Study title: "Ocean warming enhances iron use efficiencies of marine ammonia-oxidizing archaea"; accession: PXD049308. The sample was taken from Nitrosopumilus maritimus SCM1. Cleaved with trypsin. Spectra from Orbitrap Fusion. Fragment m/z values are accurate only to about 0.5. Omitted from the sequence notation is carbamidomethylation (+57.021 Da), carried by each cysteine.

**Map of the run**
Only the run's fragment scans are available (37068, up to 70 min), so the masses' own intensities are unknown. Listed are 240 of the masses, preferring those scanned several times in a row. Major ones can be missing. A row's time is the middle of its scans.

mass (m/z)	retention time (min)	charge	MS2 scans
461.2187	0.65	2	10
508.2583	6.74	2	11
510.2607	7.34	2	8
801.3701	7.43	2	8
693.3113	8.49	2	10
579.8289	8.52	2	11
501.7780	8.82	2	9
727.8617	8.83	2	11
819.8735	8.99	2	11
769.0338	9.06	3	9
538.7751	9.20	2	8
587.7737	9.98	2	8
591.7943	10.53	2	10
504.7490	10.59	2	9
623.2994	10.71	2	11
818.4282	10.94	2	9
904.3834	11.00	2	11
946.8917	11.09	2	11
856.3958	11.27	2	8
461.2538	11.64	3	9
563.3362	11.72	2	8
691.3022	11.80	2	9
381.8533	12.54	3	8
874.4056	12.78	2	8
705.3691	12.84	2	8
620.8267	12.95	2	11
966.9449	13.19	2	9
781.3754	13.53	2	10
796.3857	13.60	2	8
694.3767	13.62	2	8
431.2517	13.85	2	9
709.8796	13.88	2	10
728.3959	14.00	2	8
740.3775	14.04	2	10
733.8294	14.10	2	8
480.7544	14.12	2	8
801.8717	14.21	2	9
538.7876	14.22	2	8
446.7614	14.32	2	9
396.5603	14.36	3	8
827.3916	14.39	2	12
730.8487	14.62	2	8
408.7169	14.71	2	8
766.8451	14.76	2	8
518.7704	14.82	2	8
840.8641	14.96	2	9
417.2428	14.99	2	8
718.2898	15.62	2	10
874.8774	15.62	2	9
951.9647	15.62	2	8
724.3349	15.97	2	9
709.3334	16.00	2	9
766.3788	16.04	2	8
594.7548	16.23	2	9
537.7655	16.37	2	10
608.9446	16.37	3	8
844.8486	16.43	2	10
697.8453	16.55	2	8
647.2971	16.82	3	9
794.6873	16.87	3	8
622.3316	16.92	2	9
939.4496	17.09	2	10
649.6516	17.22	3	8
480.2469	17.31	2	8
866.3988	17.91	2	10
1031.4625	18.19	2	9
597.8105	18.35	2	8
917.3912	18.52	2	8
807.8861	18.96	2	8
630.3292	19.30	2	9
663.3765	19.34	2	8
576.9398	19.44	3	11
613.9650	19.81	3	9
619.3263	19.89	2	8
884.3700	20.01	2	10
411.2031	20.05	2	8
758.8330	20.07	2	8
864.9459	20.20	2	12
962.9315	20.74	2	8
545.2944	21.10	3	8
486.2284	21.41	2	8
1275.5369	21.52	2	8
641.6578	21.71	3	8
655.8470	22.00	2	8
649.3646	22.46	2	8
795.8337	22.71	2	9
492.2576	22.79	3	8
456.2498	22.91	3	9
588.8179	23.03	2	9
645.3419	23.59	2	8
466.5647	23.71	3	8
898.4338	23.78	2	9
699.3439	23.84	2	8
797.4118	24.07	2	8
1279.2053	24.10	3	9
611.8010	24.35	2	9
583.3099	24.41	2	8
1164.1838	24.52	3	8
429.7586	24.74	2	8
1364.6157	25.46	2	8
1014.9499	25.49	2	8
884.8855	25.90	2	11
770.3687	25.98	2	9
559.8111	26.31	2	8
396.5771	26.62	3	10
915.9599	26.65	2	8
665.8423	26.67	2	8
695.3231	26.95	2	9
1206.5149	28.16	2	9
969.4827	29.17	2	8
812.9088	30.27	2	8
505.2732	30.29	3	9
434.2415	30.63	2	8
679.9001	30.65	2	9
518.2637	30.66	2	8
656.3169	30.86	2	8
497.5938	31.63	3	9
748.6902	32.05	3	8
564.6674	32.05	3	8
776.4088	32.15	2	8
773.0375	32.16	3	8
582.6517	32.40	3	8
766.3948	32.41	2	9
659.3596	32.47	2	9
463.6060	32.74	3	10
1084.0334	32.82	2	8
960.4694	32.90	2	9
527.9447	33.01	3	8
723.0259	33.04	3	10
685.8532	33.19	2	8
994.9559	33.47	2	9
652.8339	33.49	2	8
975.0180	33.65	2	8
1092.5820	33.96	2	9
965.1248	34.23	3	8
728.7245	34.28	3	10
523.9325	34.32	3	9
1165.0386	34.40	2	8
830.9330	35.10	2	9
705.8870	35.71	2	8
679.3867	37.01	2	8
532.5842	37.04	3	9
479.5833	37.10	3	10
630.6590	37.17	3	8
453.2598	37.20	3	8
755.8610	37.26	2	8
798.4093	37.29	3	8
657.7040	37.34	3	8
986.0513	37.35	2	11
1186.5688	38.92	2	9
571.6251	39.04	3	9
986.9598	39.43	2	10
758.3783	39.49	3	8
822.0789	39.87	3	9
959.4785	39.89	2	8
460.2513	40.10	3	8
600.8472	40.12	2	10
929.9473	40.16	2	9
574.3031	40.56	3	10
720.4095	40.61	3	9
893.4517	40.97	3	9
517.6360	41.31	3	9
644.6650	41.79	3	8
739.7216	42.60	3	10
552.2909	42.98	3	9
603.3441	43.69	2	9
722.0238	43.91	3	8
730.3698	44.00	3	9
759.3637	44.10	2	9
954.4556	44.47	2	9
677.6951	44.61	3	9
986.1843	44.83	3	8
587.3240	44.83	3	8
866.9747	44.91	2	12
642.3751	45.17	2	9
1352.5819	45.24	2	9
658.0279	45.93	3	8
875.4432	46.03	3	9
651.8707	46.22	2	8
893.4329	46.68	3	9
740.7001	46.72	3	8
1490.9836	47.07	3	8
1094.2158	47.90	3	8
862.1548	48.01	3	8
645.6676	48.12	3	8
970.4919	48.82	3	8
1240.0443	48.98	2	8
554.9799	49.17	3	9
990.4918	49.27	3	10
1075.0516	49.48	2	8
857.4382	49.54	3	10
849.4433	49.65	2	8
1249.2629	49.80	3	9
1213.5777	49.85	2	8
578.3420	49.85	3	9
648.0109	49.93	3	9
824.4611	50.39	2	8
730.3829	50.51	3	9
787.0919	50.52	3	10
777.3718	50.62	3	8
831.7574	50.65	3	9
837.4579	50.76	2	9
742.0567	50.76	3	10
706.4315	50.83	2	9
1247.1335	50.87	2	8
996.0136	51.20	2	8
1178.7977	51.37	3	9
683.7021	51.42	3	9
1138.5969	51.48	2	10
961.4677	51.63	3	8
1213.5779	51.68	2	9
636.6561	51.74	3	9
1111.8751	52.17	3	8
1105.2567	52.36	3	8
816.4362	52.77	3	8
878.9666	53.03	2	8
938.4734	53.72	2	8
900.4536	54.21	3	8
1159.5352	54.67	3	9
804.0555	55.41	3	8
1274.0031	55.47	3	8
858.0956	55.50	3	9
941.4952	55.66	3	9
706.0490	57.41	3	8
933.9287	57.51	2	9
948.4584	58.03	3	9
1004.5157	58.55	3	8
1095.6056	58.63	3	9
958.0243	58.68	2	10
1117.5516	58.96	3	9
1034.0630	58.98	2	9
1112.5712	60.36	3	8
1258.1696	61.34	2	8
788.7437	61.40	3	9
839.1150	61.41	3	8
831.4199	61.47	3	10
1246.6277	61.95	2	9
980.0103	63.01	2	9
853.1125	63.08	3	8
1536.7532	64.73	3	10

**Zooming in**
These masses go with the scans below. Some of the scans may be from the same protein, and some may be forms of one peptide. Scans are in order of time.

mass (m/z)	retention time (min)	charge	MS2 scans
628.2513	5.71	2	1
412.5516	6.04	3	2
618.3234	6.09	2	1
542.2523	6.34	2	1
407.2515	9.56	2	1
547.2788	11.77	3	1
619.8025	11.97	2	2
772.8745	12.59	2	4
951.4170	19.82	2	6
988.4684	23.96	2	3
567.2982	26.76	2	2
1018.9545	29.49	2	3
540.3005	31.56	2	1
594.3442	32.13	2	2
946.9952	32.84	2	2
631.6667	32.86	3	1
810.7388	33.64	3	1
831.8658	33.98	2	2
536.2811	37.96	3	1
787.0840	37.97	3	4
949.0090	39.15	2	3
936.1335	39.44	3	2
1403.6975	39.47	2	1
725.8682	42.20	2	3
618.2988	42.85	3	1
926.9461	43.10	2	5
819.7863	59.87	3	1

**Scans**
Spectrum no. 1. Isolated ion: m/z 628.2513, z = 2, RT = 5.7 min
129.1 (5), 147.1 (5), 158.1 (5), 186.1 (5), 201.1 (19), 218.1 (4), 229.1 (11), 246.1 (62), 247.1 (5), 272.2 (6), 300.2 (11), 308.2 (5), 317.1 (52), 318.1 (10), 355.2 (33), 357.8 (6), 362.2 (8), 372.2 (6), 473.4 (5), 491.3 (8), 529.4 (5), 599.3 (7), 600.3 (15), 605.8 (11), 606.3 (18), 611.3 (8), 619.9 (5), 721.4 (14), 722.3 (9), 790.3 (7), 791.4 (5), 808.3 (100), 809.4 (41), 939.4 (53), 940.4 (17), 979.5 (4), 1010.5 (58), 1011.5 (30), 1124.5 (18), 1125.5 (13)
Ion assignments:
129.1	y1-H2O
147.1	y1
218.1	a2
229.1	b2-NH3
246.1	b2
300.2	b3-NH3
317.1	b3
362.2	y3
473.4	y4-H2O
491.3	y4
606.3	y5
721.4	y6
790.3	y7-H2O
808.3	y7
809.4	y7+i
939.4	y8
940.4	y8+i
1010.5	y9
1011.5	y9+i
1124.5	y10
1125.5	y10+i
Peptide matches:
#1 MNAMSDDENTK | 99%
From: Multicopper oxidase type 3 (Nmar_1136, A9A4Q4)

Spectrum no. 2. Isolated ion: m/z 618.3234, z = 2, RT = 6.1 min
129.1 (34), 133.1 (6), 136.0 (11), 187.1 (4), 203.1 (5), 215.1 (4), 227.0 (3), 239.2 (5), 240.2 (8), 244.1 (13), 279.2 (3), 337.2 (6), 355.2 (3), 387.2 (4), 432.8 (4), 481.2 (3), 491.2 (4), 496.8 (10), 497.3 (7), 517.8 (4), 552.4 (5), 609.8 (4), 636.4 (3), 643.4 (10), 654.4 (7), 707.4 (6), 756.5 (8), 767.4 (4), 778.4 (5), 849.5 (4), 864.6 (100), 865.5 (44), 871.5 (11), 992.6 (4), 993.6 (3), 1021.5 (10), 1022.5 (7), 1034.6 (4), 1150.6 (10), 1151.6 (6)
Ion assignments:
136.0	imm(Y)
227.0	b2-NH3
244.1	b2
355.2	b3-NH3
432.8	y7^2
491.2	y4
496.8	y8^2
636.4	y5-H2O
654.4	y5
767.4	y6
864.6	y7
865.5	y7+i
992.6	y8
993.6	y8+i
Peptide matches:
#1 DQKPLYTQSR | 99%
From: Hsp20/alpha crystallin family protein (Nmar_1406, A9A3P0)

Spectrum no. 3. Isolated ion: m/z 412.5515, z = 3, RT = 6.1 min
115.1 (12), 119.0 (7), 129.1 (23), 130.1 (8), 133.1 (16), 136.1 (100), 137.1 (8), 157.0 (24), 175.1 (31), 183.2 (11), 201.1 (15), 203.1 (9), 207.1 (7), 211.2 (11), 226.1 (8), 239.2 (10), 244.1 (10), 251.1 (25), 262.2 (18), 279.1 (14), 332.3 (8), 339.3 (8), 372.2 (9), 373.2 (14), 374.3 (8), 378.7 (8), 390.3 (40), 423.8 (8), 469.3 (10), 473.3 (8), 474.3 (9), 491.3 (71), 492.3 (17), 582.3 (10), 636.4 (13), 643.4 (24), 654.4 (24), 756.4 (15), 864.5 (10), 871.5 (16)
The same neutral mass as scan 2, in a different charge state and at about the same time. Recurring here: that scan's b2, y4, y5 and y7.
Ion assignments:
136.1	imm(Y)
157.0	y1-H2O
175.1	y1
226.1	b2-H2O
244.1	b2
262.2	y2
372.2	b3
373.2	b6^2 or y3-NH3
390.3	y3
469.3	b4
473.3	y4-H2O
474.3	y4-NH3
491.3	y4
492.3	y4+i
582.3	b5
636.4	y5-H2O
654.4	y5
864.5	y7
Peptide matches:
#1 DQKPLYTQSR | 99%
From: Hsp20/alpha crystallin family protein (Nmar_1406, A9A3P0)

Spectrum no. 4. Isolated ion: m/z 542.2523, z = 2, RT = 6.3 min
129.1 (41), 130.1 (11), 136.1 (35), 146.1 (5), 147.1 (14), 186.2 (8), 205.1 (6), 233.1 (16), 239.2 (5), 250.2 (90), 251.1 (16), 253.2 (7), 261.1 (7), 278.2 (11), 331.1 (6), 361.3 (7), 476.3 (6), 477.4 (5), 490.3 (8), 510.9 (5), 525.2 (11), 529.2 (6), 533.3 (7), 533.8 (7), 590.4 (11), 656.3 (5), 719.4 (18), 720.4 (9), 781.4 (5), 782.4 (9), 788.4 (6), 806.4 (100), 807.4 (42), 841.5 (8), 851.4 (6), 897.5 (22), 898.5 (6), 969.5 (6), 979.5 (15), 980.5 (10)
Ion assignments:
129.1	y1-H2O
136.1	imm(Y)
147.1	y1
250.2	a2
261.1	b2-NH3
278.2	b2
361.3	y3
533.3	parent-H2O^2
590.4	y5
719.4	y6
720.4	y6+i
788.4	y7-H2O
806.4	y7
807.4	y7+i
969.5	y8
Peptide matches:
#1 NYSENDTIK | 99%
From: UDP-glucose/GDP-mannose dehydrogenase (Nmar_0092, A9A131)

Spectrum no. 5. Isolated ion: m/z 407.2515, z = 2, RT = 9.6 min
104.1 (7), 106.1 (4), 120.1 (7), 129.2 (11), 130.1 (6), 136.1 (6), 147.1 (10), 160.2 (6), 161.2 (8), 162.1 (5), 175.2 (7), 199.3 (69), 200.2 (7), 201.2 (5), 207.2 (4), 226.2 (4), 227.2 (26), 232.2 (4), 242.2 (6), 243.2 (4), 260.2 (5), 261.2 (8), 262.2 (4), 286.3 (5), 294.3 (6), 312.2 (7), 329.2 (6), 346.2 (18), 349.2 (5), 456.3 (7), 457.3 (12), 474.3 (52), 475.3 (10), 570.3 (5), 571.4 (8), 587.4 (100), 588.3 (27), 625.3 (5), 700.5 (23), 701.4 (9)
Ion assignments:
175.2	y1
199.3	a2
227.2	b2
232.2	y2
294.3	y5^2
312.2	a3
329.2	y3-NH3
346.2	y3
456.3	y4-H2O
457.3	y4-NH3
474.3	y4
475.3	y4+i
570.3	y5-NH3
587.4	y5
588.3	y5+i
700.5	y6
701.4	y6+i
Peptide matches:
#1 LLIQNGR | 99%
From: Phosphoglycerate kinase (pgk, A9A1Y3)

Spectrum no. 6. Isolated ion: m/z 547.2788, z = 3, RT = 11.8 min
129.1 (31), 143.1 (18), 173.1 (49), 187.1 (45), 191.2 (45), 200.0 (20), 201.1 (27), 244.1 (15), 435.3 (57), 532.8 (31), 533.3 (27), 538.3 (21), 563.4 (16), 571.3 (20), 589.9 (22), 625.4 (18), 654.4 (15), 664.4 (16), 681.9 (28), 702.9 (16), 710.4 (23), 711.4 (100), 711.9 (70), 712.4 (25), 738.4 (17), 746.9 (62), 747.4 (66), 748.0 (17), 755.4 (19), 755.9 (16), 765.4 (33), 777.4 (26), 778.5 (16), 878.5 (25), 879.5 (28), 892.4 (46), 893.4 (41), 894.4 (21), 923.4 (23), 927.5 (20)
Ion assignments:
129.1	y1-H2O
191.2	a2
201.1	b2-H2O or y3^2
244.1	y2
532.8	y9^2
571.3	y5
711.4	y12^2
746.9	y13^2
927.5	y8
Peptide matches:
#1 FADEIHENLGNRPK | 99%
From: UDP-glucose/GDP-mannose dehydrogenase (Nmar_0092, A9A131)

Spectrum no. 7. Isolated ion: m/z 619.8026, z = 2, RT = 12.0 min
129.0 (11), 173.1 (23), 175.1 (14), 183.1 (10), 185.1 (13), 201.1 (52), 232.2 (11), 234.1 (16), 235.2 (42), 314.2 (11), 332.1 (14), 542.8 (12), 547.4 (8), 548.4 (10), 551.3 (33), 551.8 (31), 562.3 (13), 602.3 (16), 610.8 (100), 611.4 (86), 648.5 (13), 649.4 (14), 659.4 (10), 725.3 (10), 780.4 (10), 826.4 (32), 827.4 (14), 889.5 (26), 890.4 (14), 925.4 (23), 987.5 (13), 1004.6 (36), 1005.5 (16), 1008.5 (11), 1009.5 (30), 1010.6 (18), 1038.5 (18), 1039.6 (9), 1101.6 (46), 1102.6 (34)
Ion assignments:
175.1	y1
235.2	b2
332.1	b3-H2O
551.3	y9^2
610.8	parent-H2O^2
889.5	y7
890.4	y7+i
987.5	y8-NH3
1004.6	y8
1005.5	y8+i
1101.6	y9
1102.6	y9+i
Peptide matches:
#1 HPDNNMLLER | 90%
From: Uncharacterized protein (Nmar_0665, A9A3D2)

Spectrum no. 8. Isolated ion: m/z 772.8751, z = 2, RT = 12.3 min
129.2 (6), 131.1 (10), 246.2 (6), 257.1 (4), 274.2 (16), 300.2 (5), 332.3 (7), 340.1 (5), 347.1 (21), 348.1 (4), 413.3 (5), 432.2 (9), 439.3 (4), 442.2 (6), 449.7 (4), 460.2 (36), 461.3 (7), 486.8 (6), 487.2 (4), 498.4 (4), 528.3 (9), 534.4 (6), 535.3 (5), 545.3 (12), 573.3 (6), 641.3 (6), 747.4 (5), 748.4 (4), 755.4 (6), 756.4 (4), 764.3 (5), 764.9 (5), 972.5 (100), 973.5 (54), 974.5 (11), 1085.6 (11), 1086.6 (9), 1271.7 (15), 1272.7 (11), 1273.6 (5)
Ion assignments:
129.2	y1-H2O
246.2	a2
274.2	b2
332.3	y4
432.2	a4
442.2	b4-H2O
460.2	b4
461.3	b4+i
486.8	y10^2
534.4	y6
545.3	a5
573.3	b5
747.4	y8
972.5	y10
973.5	y10+i
1085.6	y11
1086.6	y11+i
1271.7	y13
1272.7	y13+i
Peptide matches:
#1 LCGEIPQNVSDGGAK | 90%
From: Multicopper oxidase type 3 (Nmar_1136, A9A4Q4)

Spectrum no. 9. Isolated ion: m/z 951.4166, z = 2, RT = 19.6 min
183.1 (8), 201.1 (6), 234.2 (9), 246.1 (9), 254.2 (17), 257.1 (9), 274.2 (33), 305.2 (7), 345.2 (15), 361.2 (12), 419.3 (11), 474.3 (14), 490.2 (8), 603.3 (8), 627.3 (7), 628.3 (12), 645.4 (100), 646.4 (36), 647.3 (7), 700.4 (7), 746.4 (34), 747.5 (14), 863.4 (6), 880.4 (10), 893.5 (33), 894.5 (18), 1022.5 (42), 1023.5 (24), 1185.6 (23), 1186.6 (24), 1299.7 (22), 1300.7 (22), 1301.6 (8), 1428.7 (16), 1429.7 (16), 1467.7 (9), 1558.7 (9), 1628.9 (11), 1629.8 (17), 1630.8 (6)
Ion assignments:
234.2	y2
246.1	a2
274.2	b2
305.2	y3
345.2	b3
419.3	y4
474.3	b4
603.3	b5
627.3	y6-H2O
628.3	y6-NH3
645.4	y6
646.4	y6+i
700.4	b6-NH3
746.4	y7
747.5	y7+i
863.4	b7-NH3
880.4	b7
893.5	y8
894.5	y8+i
1022.5	y9
1023.5	y9+i
1185.6	y10
1299.7	y11
1300.7	y11+i
1428.7	y12
1429.7	y12+i
1628.9	y14
Peptide matches:
#1 LCAEENYEFTPENASK | 99%
From: Phosphoglycerate kinase (pgk, A9A1Y3)

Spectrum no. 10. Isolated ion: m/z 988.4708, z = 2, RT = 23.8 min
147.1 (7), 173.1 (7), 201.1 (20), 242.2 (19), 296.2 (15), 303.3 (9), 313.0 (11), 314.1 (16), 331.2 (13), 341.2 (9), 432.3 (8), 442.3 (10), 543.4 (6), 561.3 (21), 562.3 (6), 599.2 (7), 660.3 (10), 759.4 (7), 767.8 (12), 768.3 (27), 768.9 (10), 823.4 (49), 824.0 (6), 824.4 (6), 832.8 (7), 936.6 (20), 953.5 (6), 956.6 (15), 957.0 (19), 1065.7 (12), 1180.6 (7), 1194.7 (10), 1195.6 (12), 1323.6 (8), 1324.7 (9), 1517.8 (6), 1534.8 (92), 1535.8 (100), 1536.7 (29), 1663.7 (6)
Ion assignments:
173.1	a2
201.1	b2
296.2	b3-H2O
303.3	y2
314.1	b3
432.3	y3
442.3	b4
543.4	y4-H2O
561.3	y4
562.3	y4+i
660.3	y5
768.3	y12^2
823.4	y6
936.6	y7
1065.7	y8
1194.7	y9
1323.6	y10
1324.7	y10+i
1517.8	y12-NH3
1534.8	y12
1535.8	y12+i
Peptide matches:
#1 EALQPNEEELYVEEQR | 99%
From: Carboxypeptidase regulatory-like domain-containing protein (Nmar_0723, A9A4D0)

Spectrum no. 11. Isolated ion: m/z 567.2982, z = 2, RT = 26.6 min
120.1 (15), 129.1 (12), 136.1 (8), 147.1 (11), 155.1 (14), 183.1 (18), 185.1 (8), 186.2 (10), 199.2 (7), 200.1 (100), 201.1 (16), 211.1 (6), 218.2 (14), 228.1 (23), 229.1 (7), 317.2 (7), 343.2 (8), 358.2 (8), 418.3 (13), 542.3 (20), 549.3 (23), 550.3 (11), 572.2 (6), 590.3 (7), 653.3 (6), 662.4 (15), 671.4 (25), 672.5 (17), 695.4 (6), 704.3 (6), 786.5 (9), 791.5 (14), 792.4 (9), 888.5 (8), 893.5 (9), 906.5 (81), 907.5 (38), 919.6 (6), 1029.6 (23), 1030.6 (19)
Ion assignments:
129.1	y1-H2O
147.1	y1
200.1	a2
211.1	b2-NH3
218.2	y2
228.1	b2
317.2	y3
343.2	b3
418.3	y4
549.3	y5
550.3	y5+i
662.4	y6
791.5	y7
792.4	y7+i
888.5	y8-H2O or a8
906.5	y8
907.5	y8+i
Peptide matches:
#1 NLDEIMTVAK | 99%
From: Phosphoglycerate kinase (pgk, A9A1Y3)

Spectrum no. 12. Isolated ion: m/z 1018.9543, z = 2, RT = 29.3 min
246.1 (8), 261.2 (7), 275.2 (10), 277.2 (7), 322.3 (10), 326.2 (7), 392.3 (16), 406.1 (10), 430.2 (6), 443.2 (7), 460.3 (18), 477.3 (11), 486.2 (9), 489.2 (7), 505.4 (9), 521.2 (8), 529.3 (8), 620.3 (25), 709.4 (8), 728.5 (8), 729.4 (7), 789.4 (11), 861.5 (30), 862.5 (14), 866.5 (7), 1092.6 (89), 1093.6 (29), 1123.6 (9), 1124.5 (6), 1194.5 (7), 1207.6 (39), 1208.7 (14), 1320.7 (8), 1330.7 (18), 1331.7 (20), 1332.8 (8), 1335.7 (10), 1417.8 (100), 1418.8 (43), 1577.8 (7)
Ion assignments:
392.3	y4
443.2	b4-NH3
460.3	b4
489.2	y9-H2O^2
505.4	y5
620.3	b5
709.4	y13^2
789.4	y14^2
866.5	y8
1092.6	y10
1093.6	y10+i
1207.6	y11
1208.7	y11+i
1320.7	y12
1417.8	y13
1418.8	y13+i
1577.8	y14
Peptide matches:
#1 VDMNCPIDPETMEISGTK | 90%
From: Phosphoglycerate kinase (pgk, A9A1Y3)

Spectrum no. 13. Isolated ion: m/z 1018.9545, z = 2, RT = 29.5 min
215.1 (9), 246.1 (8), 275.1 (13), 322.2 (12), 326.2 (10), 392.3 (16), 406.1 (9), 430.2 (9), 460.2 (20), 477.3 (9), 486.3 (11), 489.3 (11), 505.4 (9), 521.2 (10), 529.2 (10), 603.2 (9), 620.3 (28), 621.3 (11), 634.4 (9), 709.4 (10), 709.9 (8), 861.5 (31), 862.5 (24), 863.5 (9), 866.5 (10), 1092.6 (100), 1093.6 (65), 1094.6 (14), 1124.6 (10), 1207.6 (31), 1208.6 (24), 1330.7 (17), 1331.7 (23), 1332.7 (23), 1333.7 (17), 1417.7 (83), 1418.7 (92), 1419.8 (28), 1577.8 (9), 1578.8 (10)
Same precursor as scan 12 and at about the same time. Shared peaks include that scan's y4, y5, y8, y10, y11, y13, y13^2 and y14.
Ion assignments:
215.1	b2
392.3	y4
460.2	b4
489.3	y9-H2O^2
505.4	y5
603.2	b5-NH3
620.3	b5
621.3	b5+i
634.4	y6
709.4	y13^2
866.5	y8
1092.6	y10
1093.6	y10+i
1207.6	y11
1208.6	y11+i
1417.7	y13
1418.7	y13+i
1577.8	y14
1578.8	y14+i
Peptide matches:
#1 VDMNCPIDPETMEISGTK | 99%
From: Phosphoglycerate kinase (pgk, A9A1Y3)

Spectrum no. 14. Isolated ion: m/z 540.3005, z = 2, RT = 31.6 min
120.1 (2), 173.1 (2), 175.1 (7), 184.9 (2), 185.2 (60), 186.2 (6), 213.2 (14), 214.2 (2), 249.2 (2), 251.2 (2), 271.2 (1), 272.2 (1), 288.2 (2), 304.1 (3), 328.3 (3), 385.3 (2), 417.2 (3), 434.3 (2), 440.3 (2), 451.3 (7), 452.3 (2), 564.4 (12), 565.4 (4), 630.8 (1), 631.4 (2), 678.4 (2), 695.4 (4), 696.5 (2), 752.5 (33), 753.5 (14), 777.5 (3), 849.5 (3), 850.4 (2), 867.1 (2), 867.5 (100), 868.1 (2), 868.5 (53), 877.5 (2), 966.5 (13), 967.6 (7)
Ion assignments:
175.1	y1
185.2	a2
213.2	b2
288.2	y2
328.3	b3
385.3	b4
451.3	y3
452.3	y3+i
564.4	y4
565.4	y4+i
678.4	y5-NH3
695.4	y5
696.5	y5+i
752.5	y6
753.5	y6+i
849.5	y7-H2O
867.5	y7
966.5	y8
967.6	y8+i
Peptide matches:
#1 LVDGMLYIR | 99%
From: Hsp20/alpha crystallin family protein (Nmar_1406, A9A3P0)

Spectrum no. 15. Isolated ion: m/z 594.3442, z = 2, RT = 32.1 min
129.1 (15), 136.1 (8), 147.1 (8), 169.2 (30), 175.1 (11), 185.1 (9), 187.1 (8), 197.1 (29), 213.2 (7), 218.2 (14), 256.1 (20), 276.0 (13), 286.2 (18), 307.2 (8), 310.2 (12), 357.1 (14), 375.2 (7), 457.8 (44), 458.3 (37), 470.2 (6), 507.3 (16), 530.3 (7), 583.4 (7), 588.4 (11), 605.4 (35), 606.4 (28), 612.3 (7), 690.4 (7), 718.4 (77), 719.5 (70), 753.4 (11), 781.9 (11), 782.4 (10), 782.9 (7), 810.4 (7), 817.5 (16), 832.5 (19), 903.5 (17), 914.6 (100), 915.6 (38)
Ion assignments:
147.1	a2
175.1	b2 or y1
256.1	b3-H2O
457.8	y8^2
458.3	y4
470.2	b5
507.3	y9^2
583.4	b6
588.4	y5-NH3
605.4	y5
718.4	y6
817.5	y7
914.6	y8
915.6	y8+i
Peptide matches:
#1 SSVPVLFSPVR | 99%
From: UDP-glucose/GDP-mannose dehydrogenase (Nmar_0092, A9A131)

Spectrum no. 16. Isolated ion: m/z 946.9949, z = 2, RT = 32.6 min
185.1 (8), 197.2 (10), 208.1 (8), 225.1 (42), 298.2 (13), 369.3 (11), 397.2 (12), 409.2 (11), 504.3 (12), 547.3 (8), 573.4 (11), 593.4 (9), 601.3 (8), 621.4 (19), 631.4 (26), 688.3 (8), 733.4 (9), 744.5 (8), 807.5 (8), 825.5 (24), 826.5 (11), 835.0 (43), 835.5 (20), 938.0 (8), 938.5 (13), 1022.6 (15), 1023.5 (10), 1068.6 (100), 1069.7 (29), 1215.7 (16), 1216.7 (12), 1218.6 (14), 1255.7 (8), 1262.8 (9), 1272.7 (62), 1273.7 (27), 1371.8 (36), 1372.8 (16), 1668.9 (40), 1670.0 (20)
Ion assignments:
197.2	a2
208.1	b2-NH3
225.1	b2
409.2	b4
504.3	b5-H2O
593.4	a6
621.4	b6
631.4	y6
744.5	y7
807.5	b8-H2O
825.5	b8
835.0	y16^2
938.0	parent-H2O^2
1022.6	a10
1068.6	y10
1069.7	y10+i
1215.7	y11
1216.7	y11+i
1255.7	y12-NH3
1262.8	b12
1272.7	y12
1273.7	y12+i
1371.8	y13
1372.8	y13+i
1668.9	y16
1670.0	y16+i
Peptide matches:
#1 SHPSIVGFPQVLPACAGR | 90%
From: Phosphoglycerate kinase (pgk, A9A1Y3)

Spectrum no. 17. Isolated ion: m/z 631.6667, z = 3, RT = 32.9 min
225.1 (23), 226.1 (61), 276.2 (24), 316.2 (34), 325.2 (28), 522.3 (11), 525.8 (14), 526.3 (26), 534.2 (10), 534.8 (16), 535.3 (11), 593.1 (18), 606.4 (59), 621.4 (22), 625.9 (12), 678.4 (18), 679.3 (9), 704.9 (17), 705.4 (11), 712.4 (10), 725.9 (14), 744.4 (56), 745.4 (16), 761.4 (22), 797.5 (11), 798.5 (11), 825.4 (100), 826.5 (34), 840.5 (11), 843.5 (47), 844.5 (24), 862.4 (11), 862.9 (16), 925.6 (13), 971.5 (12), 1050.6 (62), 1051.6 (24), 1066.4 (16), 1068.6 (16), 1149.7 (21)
The same neutral mass as scan 16, in a different charge state and at about the same time. The peaks in common include scan 16's b2, b6, b8, y7 and y10.
Ion assignments:
225.1	b2
316.2	y6^2
522.3	b5
525.8	b10^2
534.2	y5
534.8	y10^2
621.4	b6
625.9	parent-H2O^3
678.4	b7
679.3	b7+i
744.4	y7
745.4	y7+i
797.5	a8
825.4	b8
826.5	b8+i
843.5	y8
844.5	y8+i
971.5	y9
1050.6	b10
1051.6	b10+i
1068.6	y10
1149.7	b11
Peptide matches:
#1 SHPSIVGFPQVLPACAGR | 99%
From: Phosphoglycerate kinase (pgk, A9A1Y3)

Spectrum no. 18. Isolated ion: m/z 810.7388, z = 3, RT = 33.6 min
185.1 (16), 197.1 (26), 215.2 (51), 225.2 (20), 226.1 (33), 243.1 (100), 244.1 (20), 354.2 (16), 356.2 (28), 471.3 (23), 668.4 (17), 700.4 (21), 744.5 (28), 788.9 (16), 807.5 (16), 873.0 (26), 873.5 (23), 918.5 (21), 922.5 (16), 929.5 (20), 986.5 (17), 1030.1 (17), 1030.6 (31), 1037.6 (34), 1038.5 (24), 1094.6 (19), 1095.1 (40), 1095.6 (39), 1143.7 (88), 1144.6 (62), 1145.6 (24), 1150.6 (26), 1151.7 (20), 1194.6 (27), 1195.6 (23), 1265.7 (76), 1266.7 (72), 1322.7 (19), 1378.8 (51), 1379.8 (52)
Ion assignments:
215.2	a2
225.2	b2-H2O
243.1	b2
354.2	b3-H2O
668.4	b6-H2O
744.5	y6
873.0	y15^2
918.5	y8
922.5	a8
929.5	y16^2
986.5	y17^2
1030.1	y18^2
1037.6	b9
1038.5	b9+i
1094.6	y19^2
1143.7	y10
1144.6	y10+i
Peptide matches:
#1 EIESNLYTSHLPQSSPDMILR | 99%
From: Tritrans,polycis-undecaprenyl-diphosphate synthase (geranylgeranyl-diphosphate specific) (uppS, A9A3Q0)

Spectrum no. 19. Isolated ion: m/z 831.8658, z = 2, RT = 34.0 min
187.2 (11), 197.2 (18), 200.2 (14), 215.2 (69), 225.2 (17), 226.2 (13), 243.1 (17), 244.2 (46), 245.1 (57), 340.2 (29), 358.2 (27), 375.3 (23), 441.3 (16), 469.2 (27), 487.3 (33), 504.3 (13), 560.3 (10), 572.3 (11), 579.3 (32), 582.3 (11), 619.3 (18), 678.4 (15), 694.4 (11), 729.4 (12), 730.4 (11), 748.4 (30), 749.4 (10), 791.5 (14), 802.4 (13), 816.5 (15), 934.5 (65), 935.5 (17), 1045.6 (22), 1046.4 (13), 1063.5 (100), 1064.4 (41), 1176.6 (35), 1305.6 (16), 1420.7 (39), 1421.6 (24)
Ion assignments:
215.2	a2
225.2	b2-H2O
243.1	b2
244.2	y2
340.2	b3-H2O
358.2	b3
375.3	y3
469.2	b4-H2O
487.3	b4
504.3	y4
572.3	a5
582.3	b5-H2O
619.3	y5
729.4	b6
748.4	y6
749.4	y6+i
934.5	y7
935.5	y7+i
1045.6	y8-H2O
1046.4	y8-H2O+i
1063.5	y8
1064.4	y8+i
1176.6	y9
1305.6	y10
1420.7	y11
1421.6	y11+i
Peptide matches:
#1 EIDEIEWEDEMPK | 99%
From: Multicopper oxidase type 3 (Nmar_1136, A9A4Q4)

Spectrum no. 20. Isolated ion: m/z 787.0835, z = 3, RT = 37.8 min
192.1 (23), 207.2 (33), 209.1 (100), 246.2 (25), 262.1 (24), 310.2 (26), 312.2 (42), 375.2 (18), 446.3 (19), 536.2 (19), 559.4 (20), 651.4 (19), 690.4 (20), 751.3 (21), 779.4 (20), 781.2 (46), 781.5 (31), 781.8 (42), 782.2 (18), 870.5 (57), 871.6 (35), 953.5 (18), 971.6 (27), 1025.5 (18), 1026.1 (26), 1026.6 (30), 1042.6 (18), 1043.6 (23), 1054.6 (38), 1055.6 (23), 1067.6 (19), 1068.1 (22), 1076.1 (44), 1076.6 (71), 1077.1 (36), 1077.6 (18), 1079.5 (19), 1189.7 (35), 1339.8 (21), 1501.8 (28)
Ion assignments:
209.1	b2
262.1	y2
310.2	b3
375.2	y3
446.3	y4
536.2	b10^2 or b5
559.4	y5
751.3	y14^2
781.2	parent-H2O^3
870.5	y8
871.6	y8+i
953.5	y9-H2O
971.6	y9
1025.5	y19^2 or y10-NH3
1042.6	y10
1043.6	a10
1067.6	y20-NH3^2 or y20-H2O^2
1076.1	y20^2
1189.7	y11
Peptide matches:
#1 AHTLIGEHPDVFATPVDIAIDK | 99%
From: Phosphoglycerate kinase (pgk, A9A1Y3)

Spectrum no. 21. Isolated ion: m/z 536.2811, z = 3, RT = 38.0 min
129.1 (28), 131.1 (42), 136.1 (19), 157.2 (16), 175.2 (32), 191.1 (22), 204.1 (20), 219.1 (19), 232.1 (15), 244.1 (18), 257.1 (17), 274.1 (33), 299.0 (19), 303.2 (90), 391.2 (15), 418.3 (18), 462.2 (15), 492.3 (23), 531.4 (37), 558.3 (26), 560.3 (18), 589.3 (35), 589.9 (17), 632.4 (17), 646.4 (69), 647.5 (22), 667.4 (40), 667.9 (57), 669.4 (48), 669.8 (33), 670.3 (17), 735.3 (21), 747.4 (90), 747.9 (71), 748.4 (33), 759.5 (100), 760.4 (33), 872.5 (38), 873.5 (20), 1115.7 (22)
Ion assignments:
157.2	y1-H2O
175.2	y1
274.1	b2
303.2	y2
418.3	y3
531.4	y4
558.3	y9^2
589.3	b5-H2O
646.4	y5
647.5	y5+i
667.4	y11^2
735.3	b6
747.4	y12^2
759.5	y6
760.4	y6+i
872.5	y7
873.5	y7+i
1115.7	y9
Peptide matches:
#1 LCAFDQILDIDKR | 99%
From: Uncharacterized protein (Nmar_0665, A9A3D2)

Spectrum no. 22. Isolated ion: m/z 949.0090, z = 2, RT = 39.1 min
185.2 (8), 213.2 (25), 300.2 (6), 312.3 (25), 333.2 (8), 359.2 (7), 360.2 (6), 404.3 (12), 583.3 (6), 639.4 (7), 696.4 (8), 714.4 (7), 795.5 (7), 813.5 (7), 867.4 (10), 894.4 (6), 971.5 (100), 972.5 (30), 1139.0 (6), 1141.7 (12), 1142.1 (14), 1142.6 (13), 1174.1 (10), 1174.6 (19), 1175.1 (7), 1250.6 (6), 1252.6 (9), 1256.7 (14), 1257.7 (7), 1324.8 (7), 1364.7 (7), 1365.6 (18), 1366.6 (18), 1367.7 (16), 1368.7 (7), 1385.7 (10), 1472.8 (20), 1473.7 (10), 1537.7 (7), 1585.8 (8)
Ion assignments:
185.2	a2
213.2	b2
312.3	b3
333.2	y2
404.3	y3
795.5	b8-H2O
813.5	b8
971.5	y8
972.5	y8+i
1141.7	y10
1256.7	y11
1257.7	y11+i
1385.7	y12
1472.8	y13
1473.7	y13+i
1585.8	y14
Peptide matches:
#1 VLVLSEDGIPNENLAWK | 99%
From: Multicopper oxidase type 3 (Nmar_1136, A9A4Q4)

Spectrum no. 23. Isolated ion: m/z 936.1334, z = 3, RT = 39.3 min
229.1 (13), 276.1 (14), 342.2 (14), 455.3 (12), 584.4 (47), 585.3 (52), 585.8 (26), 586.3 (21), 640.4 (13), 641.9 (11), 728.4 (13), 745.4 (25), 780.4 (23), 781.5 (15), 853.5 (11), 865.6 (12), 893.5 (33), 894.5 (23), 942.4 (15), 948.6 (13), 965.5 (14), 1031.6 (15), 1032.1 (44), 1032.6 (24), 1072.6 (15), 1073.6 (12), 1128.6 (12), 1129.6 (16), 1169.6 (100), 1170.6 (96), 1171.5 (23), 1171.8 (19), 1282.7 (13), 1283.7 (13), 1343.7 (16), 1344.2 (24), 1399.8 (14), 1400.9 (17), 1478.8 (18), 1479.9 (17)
Ion assignments:
229.1	b2
585.3	y10^2
641.9	y11^2
745.4	b8
1031.6	y19^2
1072.6	y9
1073.6	y9+i
1169.6	y10
1282.7	y11
1478.8	y13
1479.9	y13+i
Peptide matches:
#1 LDSASDGVPGVSQDPVLPGETFQYSLK | 60%
From: Multicopper oxidase type 3 (Nmar_1136, A9A4Q4), if the peptide is right

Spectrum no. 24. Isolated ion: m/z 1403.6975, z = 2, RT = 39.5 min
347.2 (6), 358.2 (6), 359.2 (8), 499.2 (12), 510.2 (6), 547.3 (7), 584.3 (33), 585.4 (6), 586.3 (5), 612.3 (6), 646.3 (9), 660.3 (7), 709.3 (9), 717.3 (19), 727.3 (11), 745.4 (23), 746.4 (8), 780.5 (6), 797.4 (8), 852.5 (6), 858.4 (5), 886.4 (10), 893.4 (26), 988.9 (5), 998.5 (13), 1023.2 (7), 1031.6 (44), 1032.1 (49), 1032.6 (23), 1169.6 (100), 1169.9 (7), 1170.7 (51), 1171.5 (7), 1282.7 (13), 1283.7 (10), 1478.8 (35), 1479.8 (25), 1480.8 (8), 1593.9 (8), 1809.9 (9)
Ion assignments:
347.2	y3
359.2	a4
510.2	y4
646.3	b7
717.3	a8
727.3	b8-H2O
745.4	b8
746.4	b8+i
797.4	y14^2
852.5	y15-H2O^2
886.4	y7
998.5	b11
1031.6	y19^2
1169.6	y10
1282.7	y11
1283.7	y11+i
1478.8	y13
1479.8	y13+i
1593.9	y14
Peptide matches:
#1 LDSASDGVPGVSQDPVLPGETFQYSLK | 90%
From: Multicopper oxidase type 3 (Nmar_1136, A9A4Q4)

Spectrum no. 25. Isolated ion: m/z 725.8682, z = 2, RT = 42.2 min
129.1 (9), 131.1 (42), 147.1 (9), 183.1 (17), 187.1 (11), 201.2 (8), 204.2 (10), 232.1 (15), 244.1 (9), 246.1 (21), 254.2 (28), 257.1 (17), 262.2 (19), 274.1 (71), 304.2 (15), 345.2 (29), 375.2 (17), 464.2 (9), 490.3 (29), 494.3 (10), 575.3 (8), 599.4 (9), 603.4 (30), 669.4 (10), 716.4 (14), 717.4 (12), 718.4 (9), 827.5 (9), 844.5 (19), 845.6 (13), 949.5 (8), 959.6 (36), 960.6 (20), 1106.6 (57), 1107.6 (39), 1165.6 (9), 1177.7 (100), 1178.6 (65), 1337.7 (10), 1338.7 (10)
Compared with scan 21, this peptide measures about 156.10 Da lighter. Recurring here: scan 21's b2. Shifted by that mass: that scan's y2 to 147.1 (y1 here), y3 to 262.2 (y2 here), y4 to 375.2 (y3 here), y5 to 490.3 (y4 here), y6 to 603.4 (y5 here).
Ion assignments:
129.1	y1-H2O
147.1	y1
246.1	a2
257.1	b2-NH3
262.2	y2
274.1	b2
345.2	b3
375.2	y3
464.2	a4
490.3	y4
603.4	y5
669.4	y11^2
716.4	y6
827.5	y7-NH3
844.5	y7
845.6	y7+i
959.6	y8
960.6	y8+i
1106.6	y9
1107.6	y9+i
1177.7	y10
1178.6	y10+i
1337.7	y11
1338.7	y11+i
Peptide matches:
#1 LCAFDQILDIDK | 99%
From: Uncharacterized protein (Nmar_0665, A9A3D2)

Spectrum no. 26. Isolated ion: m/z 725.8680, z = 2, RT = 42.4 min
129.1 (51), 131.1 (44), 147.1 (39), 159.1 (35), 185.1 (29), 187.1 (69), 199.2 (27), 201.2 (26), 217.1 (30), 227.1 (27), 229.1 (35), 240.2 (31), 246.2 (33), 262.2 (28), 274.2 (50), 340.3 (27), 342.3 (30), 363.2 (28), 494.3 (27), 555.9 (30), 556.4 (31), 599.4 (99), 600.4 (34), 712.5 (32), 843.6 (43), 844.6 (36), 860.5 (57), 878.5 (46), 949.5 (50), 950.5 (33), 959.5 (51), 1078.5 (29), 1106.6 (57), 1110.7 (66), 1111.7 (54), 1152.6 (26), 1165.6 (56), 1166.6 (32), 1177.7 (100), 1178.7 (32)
The same precursor as scan 25 and at about the same time. The peaks in common include scan 25's b2, y1, y2, y8, y9 and y10.
Ion assignments:
129.1	y1-H2O
147.1	y1
246.2	a2
262.2	y2
274.2	b2
959.5	y8
1106.6	y9
1177.7	y10
1178.7	y10+i
Peptide matches:
#1 LCAFDQILDIDK | 99%
From: Uncharacterized protein (Nmar_0665, A9A3D2)

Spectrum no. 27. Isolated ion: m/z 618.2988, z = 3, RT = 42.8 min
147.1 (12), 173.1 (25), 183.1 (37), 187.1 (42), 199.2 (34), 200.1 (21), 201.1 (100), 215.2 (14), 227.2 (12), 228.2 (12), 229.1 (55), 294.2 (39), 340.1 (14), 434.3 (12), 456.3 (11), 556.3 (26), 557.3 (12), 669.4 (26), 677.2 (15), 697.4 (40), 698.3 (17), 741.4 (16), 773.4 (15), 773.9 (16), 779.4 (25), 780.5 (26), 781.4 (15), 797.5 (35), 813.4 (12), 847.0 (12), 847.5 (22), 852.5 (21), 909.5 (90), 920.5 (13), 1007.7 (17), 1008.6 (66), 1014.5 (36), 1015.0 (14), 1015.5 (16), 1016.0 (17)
Ion assignments:
147.1	y1
201.1	a2
229.1	b2
294.2	y2
556.3	y4
557.3	y4+i
669.4	y5
779.4	y6-H2O
780.5	b14^2 or y6-NH3
797.5	y6
Peptide matches:
#1 EVPIEGANDMQIFDFK | 90%
From: Hsp20/alpha crystallin family protein (Nmar_1406, A9A3P0)

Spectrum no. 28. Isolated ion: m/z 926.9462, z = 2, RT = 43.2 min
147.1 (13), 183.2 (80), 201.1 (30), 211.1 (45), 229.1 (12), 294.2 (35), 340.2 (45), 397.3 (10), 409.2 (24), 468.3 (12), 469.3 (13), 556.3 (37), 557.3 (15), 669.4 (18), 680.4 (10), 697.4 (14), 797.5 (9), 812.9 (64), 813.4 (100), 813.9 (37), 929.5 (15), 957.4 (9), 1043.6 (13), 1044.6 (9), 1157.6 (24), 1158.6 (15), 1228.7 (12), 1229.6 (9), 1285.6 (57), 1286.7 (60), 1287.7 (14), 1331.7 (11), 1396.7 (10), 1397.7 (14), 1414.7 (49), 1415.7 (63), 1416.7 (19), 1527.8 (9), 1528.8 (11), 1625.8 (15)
The same neutral mass as scan 27, in a different charge state and at about the same time. Recurring here: scan 27's b2, y1, y2, y4, y5 and y6.
Ion assignments:
147.1	y1
201.1	a2
211.1	b2-H2O
229.1	b2
294.2	y2
409.2	y3
556.3	y4
557.3	y4+i
669.4	y5
797.5	y6
812.9	y14^2
1043.6	y8
1044.6	y8+i
1157.6	y9
1158.6	y9+i
1228.7	y10
1229.6	y10+i
1285.6	y11
1396.7	y12-H2O
1397.7	y12-NH3
1414.7	y12
1527.8	y13
1528.8	y13+i
Peptide matches:
#1 EVPIEGANDMQIFDFK | 99%
From: Hsp20/alpha crystallin family protein (Nmar_1406, A9A3P0)

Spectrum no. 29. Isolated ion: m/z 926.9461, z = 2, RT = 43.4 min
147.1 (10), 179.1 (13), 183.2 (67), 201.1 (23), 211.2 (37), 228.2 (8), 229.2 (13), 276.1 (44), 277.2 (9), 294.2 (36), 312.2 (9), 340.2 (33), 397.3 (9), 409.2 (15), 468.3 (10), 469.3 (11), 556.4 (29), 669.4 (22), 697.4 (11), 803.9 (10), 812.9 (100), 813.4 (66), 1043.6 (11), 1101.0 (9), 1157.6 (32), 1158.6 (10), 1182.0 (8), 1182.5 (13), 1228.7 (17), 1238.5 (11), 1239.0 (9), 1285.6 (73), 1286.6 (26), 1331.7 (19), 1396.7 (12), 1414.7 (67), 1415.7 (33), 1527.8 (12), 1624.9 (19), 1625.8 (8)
The same precursor as scan 28 and at about the same time. Recurring here: that scan's y5, y8, y9, y10, y11, y12, y13 and y14^2.
Ion assignments:
147.1	y1
201.1	a2
211.2	b2-H2O
229.2	b2
276.1	y2-H2O
294.2	y2
409.2	y3
556.4	y4
669.4	y5
803.9	y14-H2O^2
812.9	y14^2
1043.6	y8
1157.6	y9
1158.6	y9+i
1228.7	y10
1285.6	y11
1286.6	y11+i
1396.7	y12-H2O
1414.7	y12
1415.7	y12+i
1527.8	y13
1624.9	y14
1625.8	y14+i
Peptide matches:
#1 EVPIEGANDMQIFDFK | 99%
From: Hsp20/alpha crystallin family protein (Nmar_1406, A9A3P0)

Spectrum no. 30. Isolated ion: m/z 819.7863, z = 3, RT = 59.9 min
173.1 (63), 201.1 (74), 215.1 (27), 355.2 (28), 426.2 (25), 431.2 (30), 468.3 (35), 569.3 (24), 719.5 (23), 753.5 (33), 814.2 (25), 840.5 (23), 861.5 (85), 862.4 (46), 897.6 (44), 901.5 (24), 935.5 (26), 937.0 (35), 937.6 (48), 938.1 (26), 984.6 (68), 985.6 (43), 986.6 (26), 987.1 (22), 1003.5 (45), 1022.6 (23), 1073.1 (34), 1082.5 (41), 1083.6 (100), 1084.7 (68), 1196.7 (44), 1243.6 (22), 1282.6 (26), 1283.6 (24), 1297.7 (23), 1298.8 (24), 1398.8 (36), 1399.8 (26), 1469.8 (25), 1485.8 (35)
Ion assignments:
173.1	a2
201.1	b2
468.3	b5-H2O
753.5	y23^3 or b8-NH3
840.5	y8
897.6	y9
901.5	y18^2
937.0	y19^2
984.6	y10
985.6	y10+i
1083.6	y11
1084.7	y11+i
1196.7	y12
1243.6	b13-H2O
1297.7	y13
1298.8	y13+i
1398.8	y14
1399.8	y14+i
1469.8	y15
Peptide matches:
#1 SLLTAVANSMATTIVSGGHLTTALK | 99%
From: Phosphoglycerate kinase (pgk, A9A1Y3)

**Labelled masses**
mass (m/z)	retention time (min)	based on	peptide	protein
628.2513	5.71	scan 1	MNAMSDDENTK	Multicopper oxidase type 3 (A9A4Q4)
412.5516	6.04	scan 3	DQKPLYTQSR	Hsp20/alpha crystallin family protein (A9A3P0)
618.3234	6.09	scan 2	DQKPLYTQSR	Hsp20/alpha crystallin family protein (A9A3P0)
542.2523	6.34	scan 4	NYSENDTIK	UDP-glucose/GDP-mannose dehydrogenase (A9A131)
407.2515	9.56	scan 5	LLIQNGR	pgk
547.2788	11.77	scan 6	FADEIHENLGNRPK	UDP-glucose/GDP-mannose dehydrogenase (A9A131)
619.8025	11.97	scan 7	HPDNNMLLER	Uncharacterized protein (A9A3D2)
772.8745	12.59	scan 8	LCGEIPQNVSDGGAK	Multicopper oxidase type 3 (A9A4Q4)
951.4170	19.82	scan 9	LCAEENYEFTPENASK	pgk
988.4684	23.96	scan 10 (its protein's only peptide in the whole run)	EALQPNEEELYVEEQR	Carboxypeptidase regulatory-like domain-containing protein (A9A4D0) (rests on one peptide)
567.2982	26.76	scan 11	NLDEIMTVAK	pgk
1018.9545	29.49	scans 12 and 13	VDMNCPIDPETMEISGTK	pgk
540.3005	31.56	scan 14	LVDGMLYIR	Hsp20/alpha crystallin family protein (A9A3P0)
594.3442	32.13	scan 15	SSVPVLFSPVR	UDP-glucose/GDP-mannose dehydrogenase (A9A131)
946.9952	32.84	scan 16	SHPSIVGFPQVLPACAGR	pgk
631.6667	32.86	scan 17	SHPSIVGFPQVLPACAGR	pgk
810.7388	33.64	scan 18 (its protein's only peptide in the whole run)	EIESNLYTSHLPQSSPDMILR	uppS (rests on one peptide)
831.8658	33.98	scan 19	EIDEIEWEDEMPK	Multicopper oxidase type 3 (A9A4Q4)
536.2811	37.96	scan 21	LCAFDQILDIDKR	Uncharacterized protein (A9A3D2)
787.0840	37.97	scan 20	AHTLIGEHPDVFATPVDIAIDK	pgk
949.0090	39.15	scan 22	VLVLSEDGIPNENLAWK	Multicopper oxidase type 3 (A9A4Q4)
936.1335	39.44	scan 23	LDSASDGVPGVSQDPVLPGETFQYSLK (uncertain)	Multicopper oxidase type 3 (A9A4Q4), if the peptide is right
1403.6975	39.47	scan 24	LDSASDGVPGVSQDPVLPGETFQYSLK	Multicopper oxidase type 3 (A9A4Q4)
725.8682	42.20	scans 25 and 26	LCAFDQILDIDK	Uncharacterized protein (A9A3D2)
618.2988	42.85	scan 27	EVPIEGANDMQIFDFK	Hsp20/alpha crystallin family protein (A9A3P0)
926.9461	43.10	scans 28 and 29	EVPIEGANDMQIFDFK	Hsp20/alpha crystallin family protein (A9A3P0)
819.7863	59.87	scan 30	SLLTAVANSMATTIVSGGHLTTALK	pgk

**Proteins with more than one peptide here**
- Scans 1, 8, 19, 22 and 24: 5 peptides of Multicopper oxidase type 3 (Nmar_1136, A9A4Q4). These scans cover residues 52-66, 141-167, 402-425 and 475-491 of its 535 residues. Scan 23 may belong here too.
- Scans 2, 3, 14, 27, 28 and 29: 3 peptides of Hsp20/alpha crystallin family protein (Nmar_1406, A9A3P0). These scans cover residues 84-93, 128-136 and 144-159 of its 170 residues.
- Scans 4, 6 and 15: 3 peptides of UDP-glucose/GDP-mannose dehydrogenase (Nmar_0092, A9A131). These scans cover residues 38-46, 97-107 and 194-207 of its 246 residues.
- Scans 5, 9, 11, 12, 13, 16, 17, 20 and 30: 7 peptides of Phosphoglycerate kinase (pgk, A9A1Y3). These scans cover residues 26-43, 123-138, 163-180, 188-197, 218-224, 261-282 and 341-365 of its 408 residues.
- Scans 7, 21, 25 and 26: 3 peptides of Uncharacterized protein (Nmar_0665, A9A3D2). These scans cover residues 334-346 and 439-448 of its 513 residues.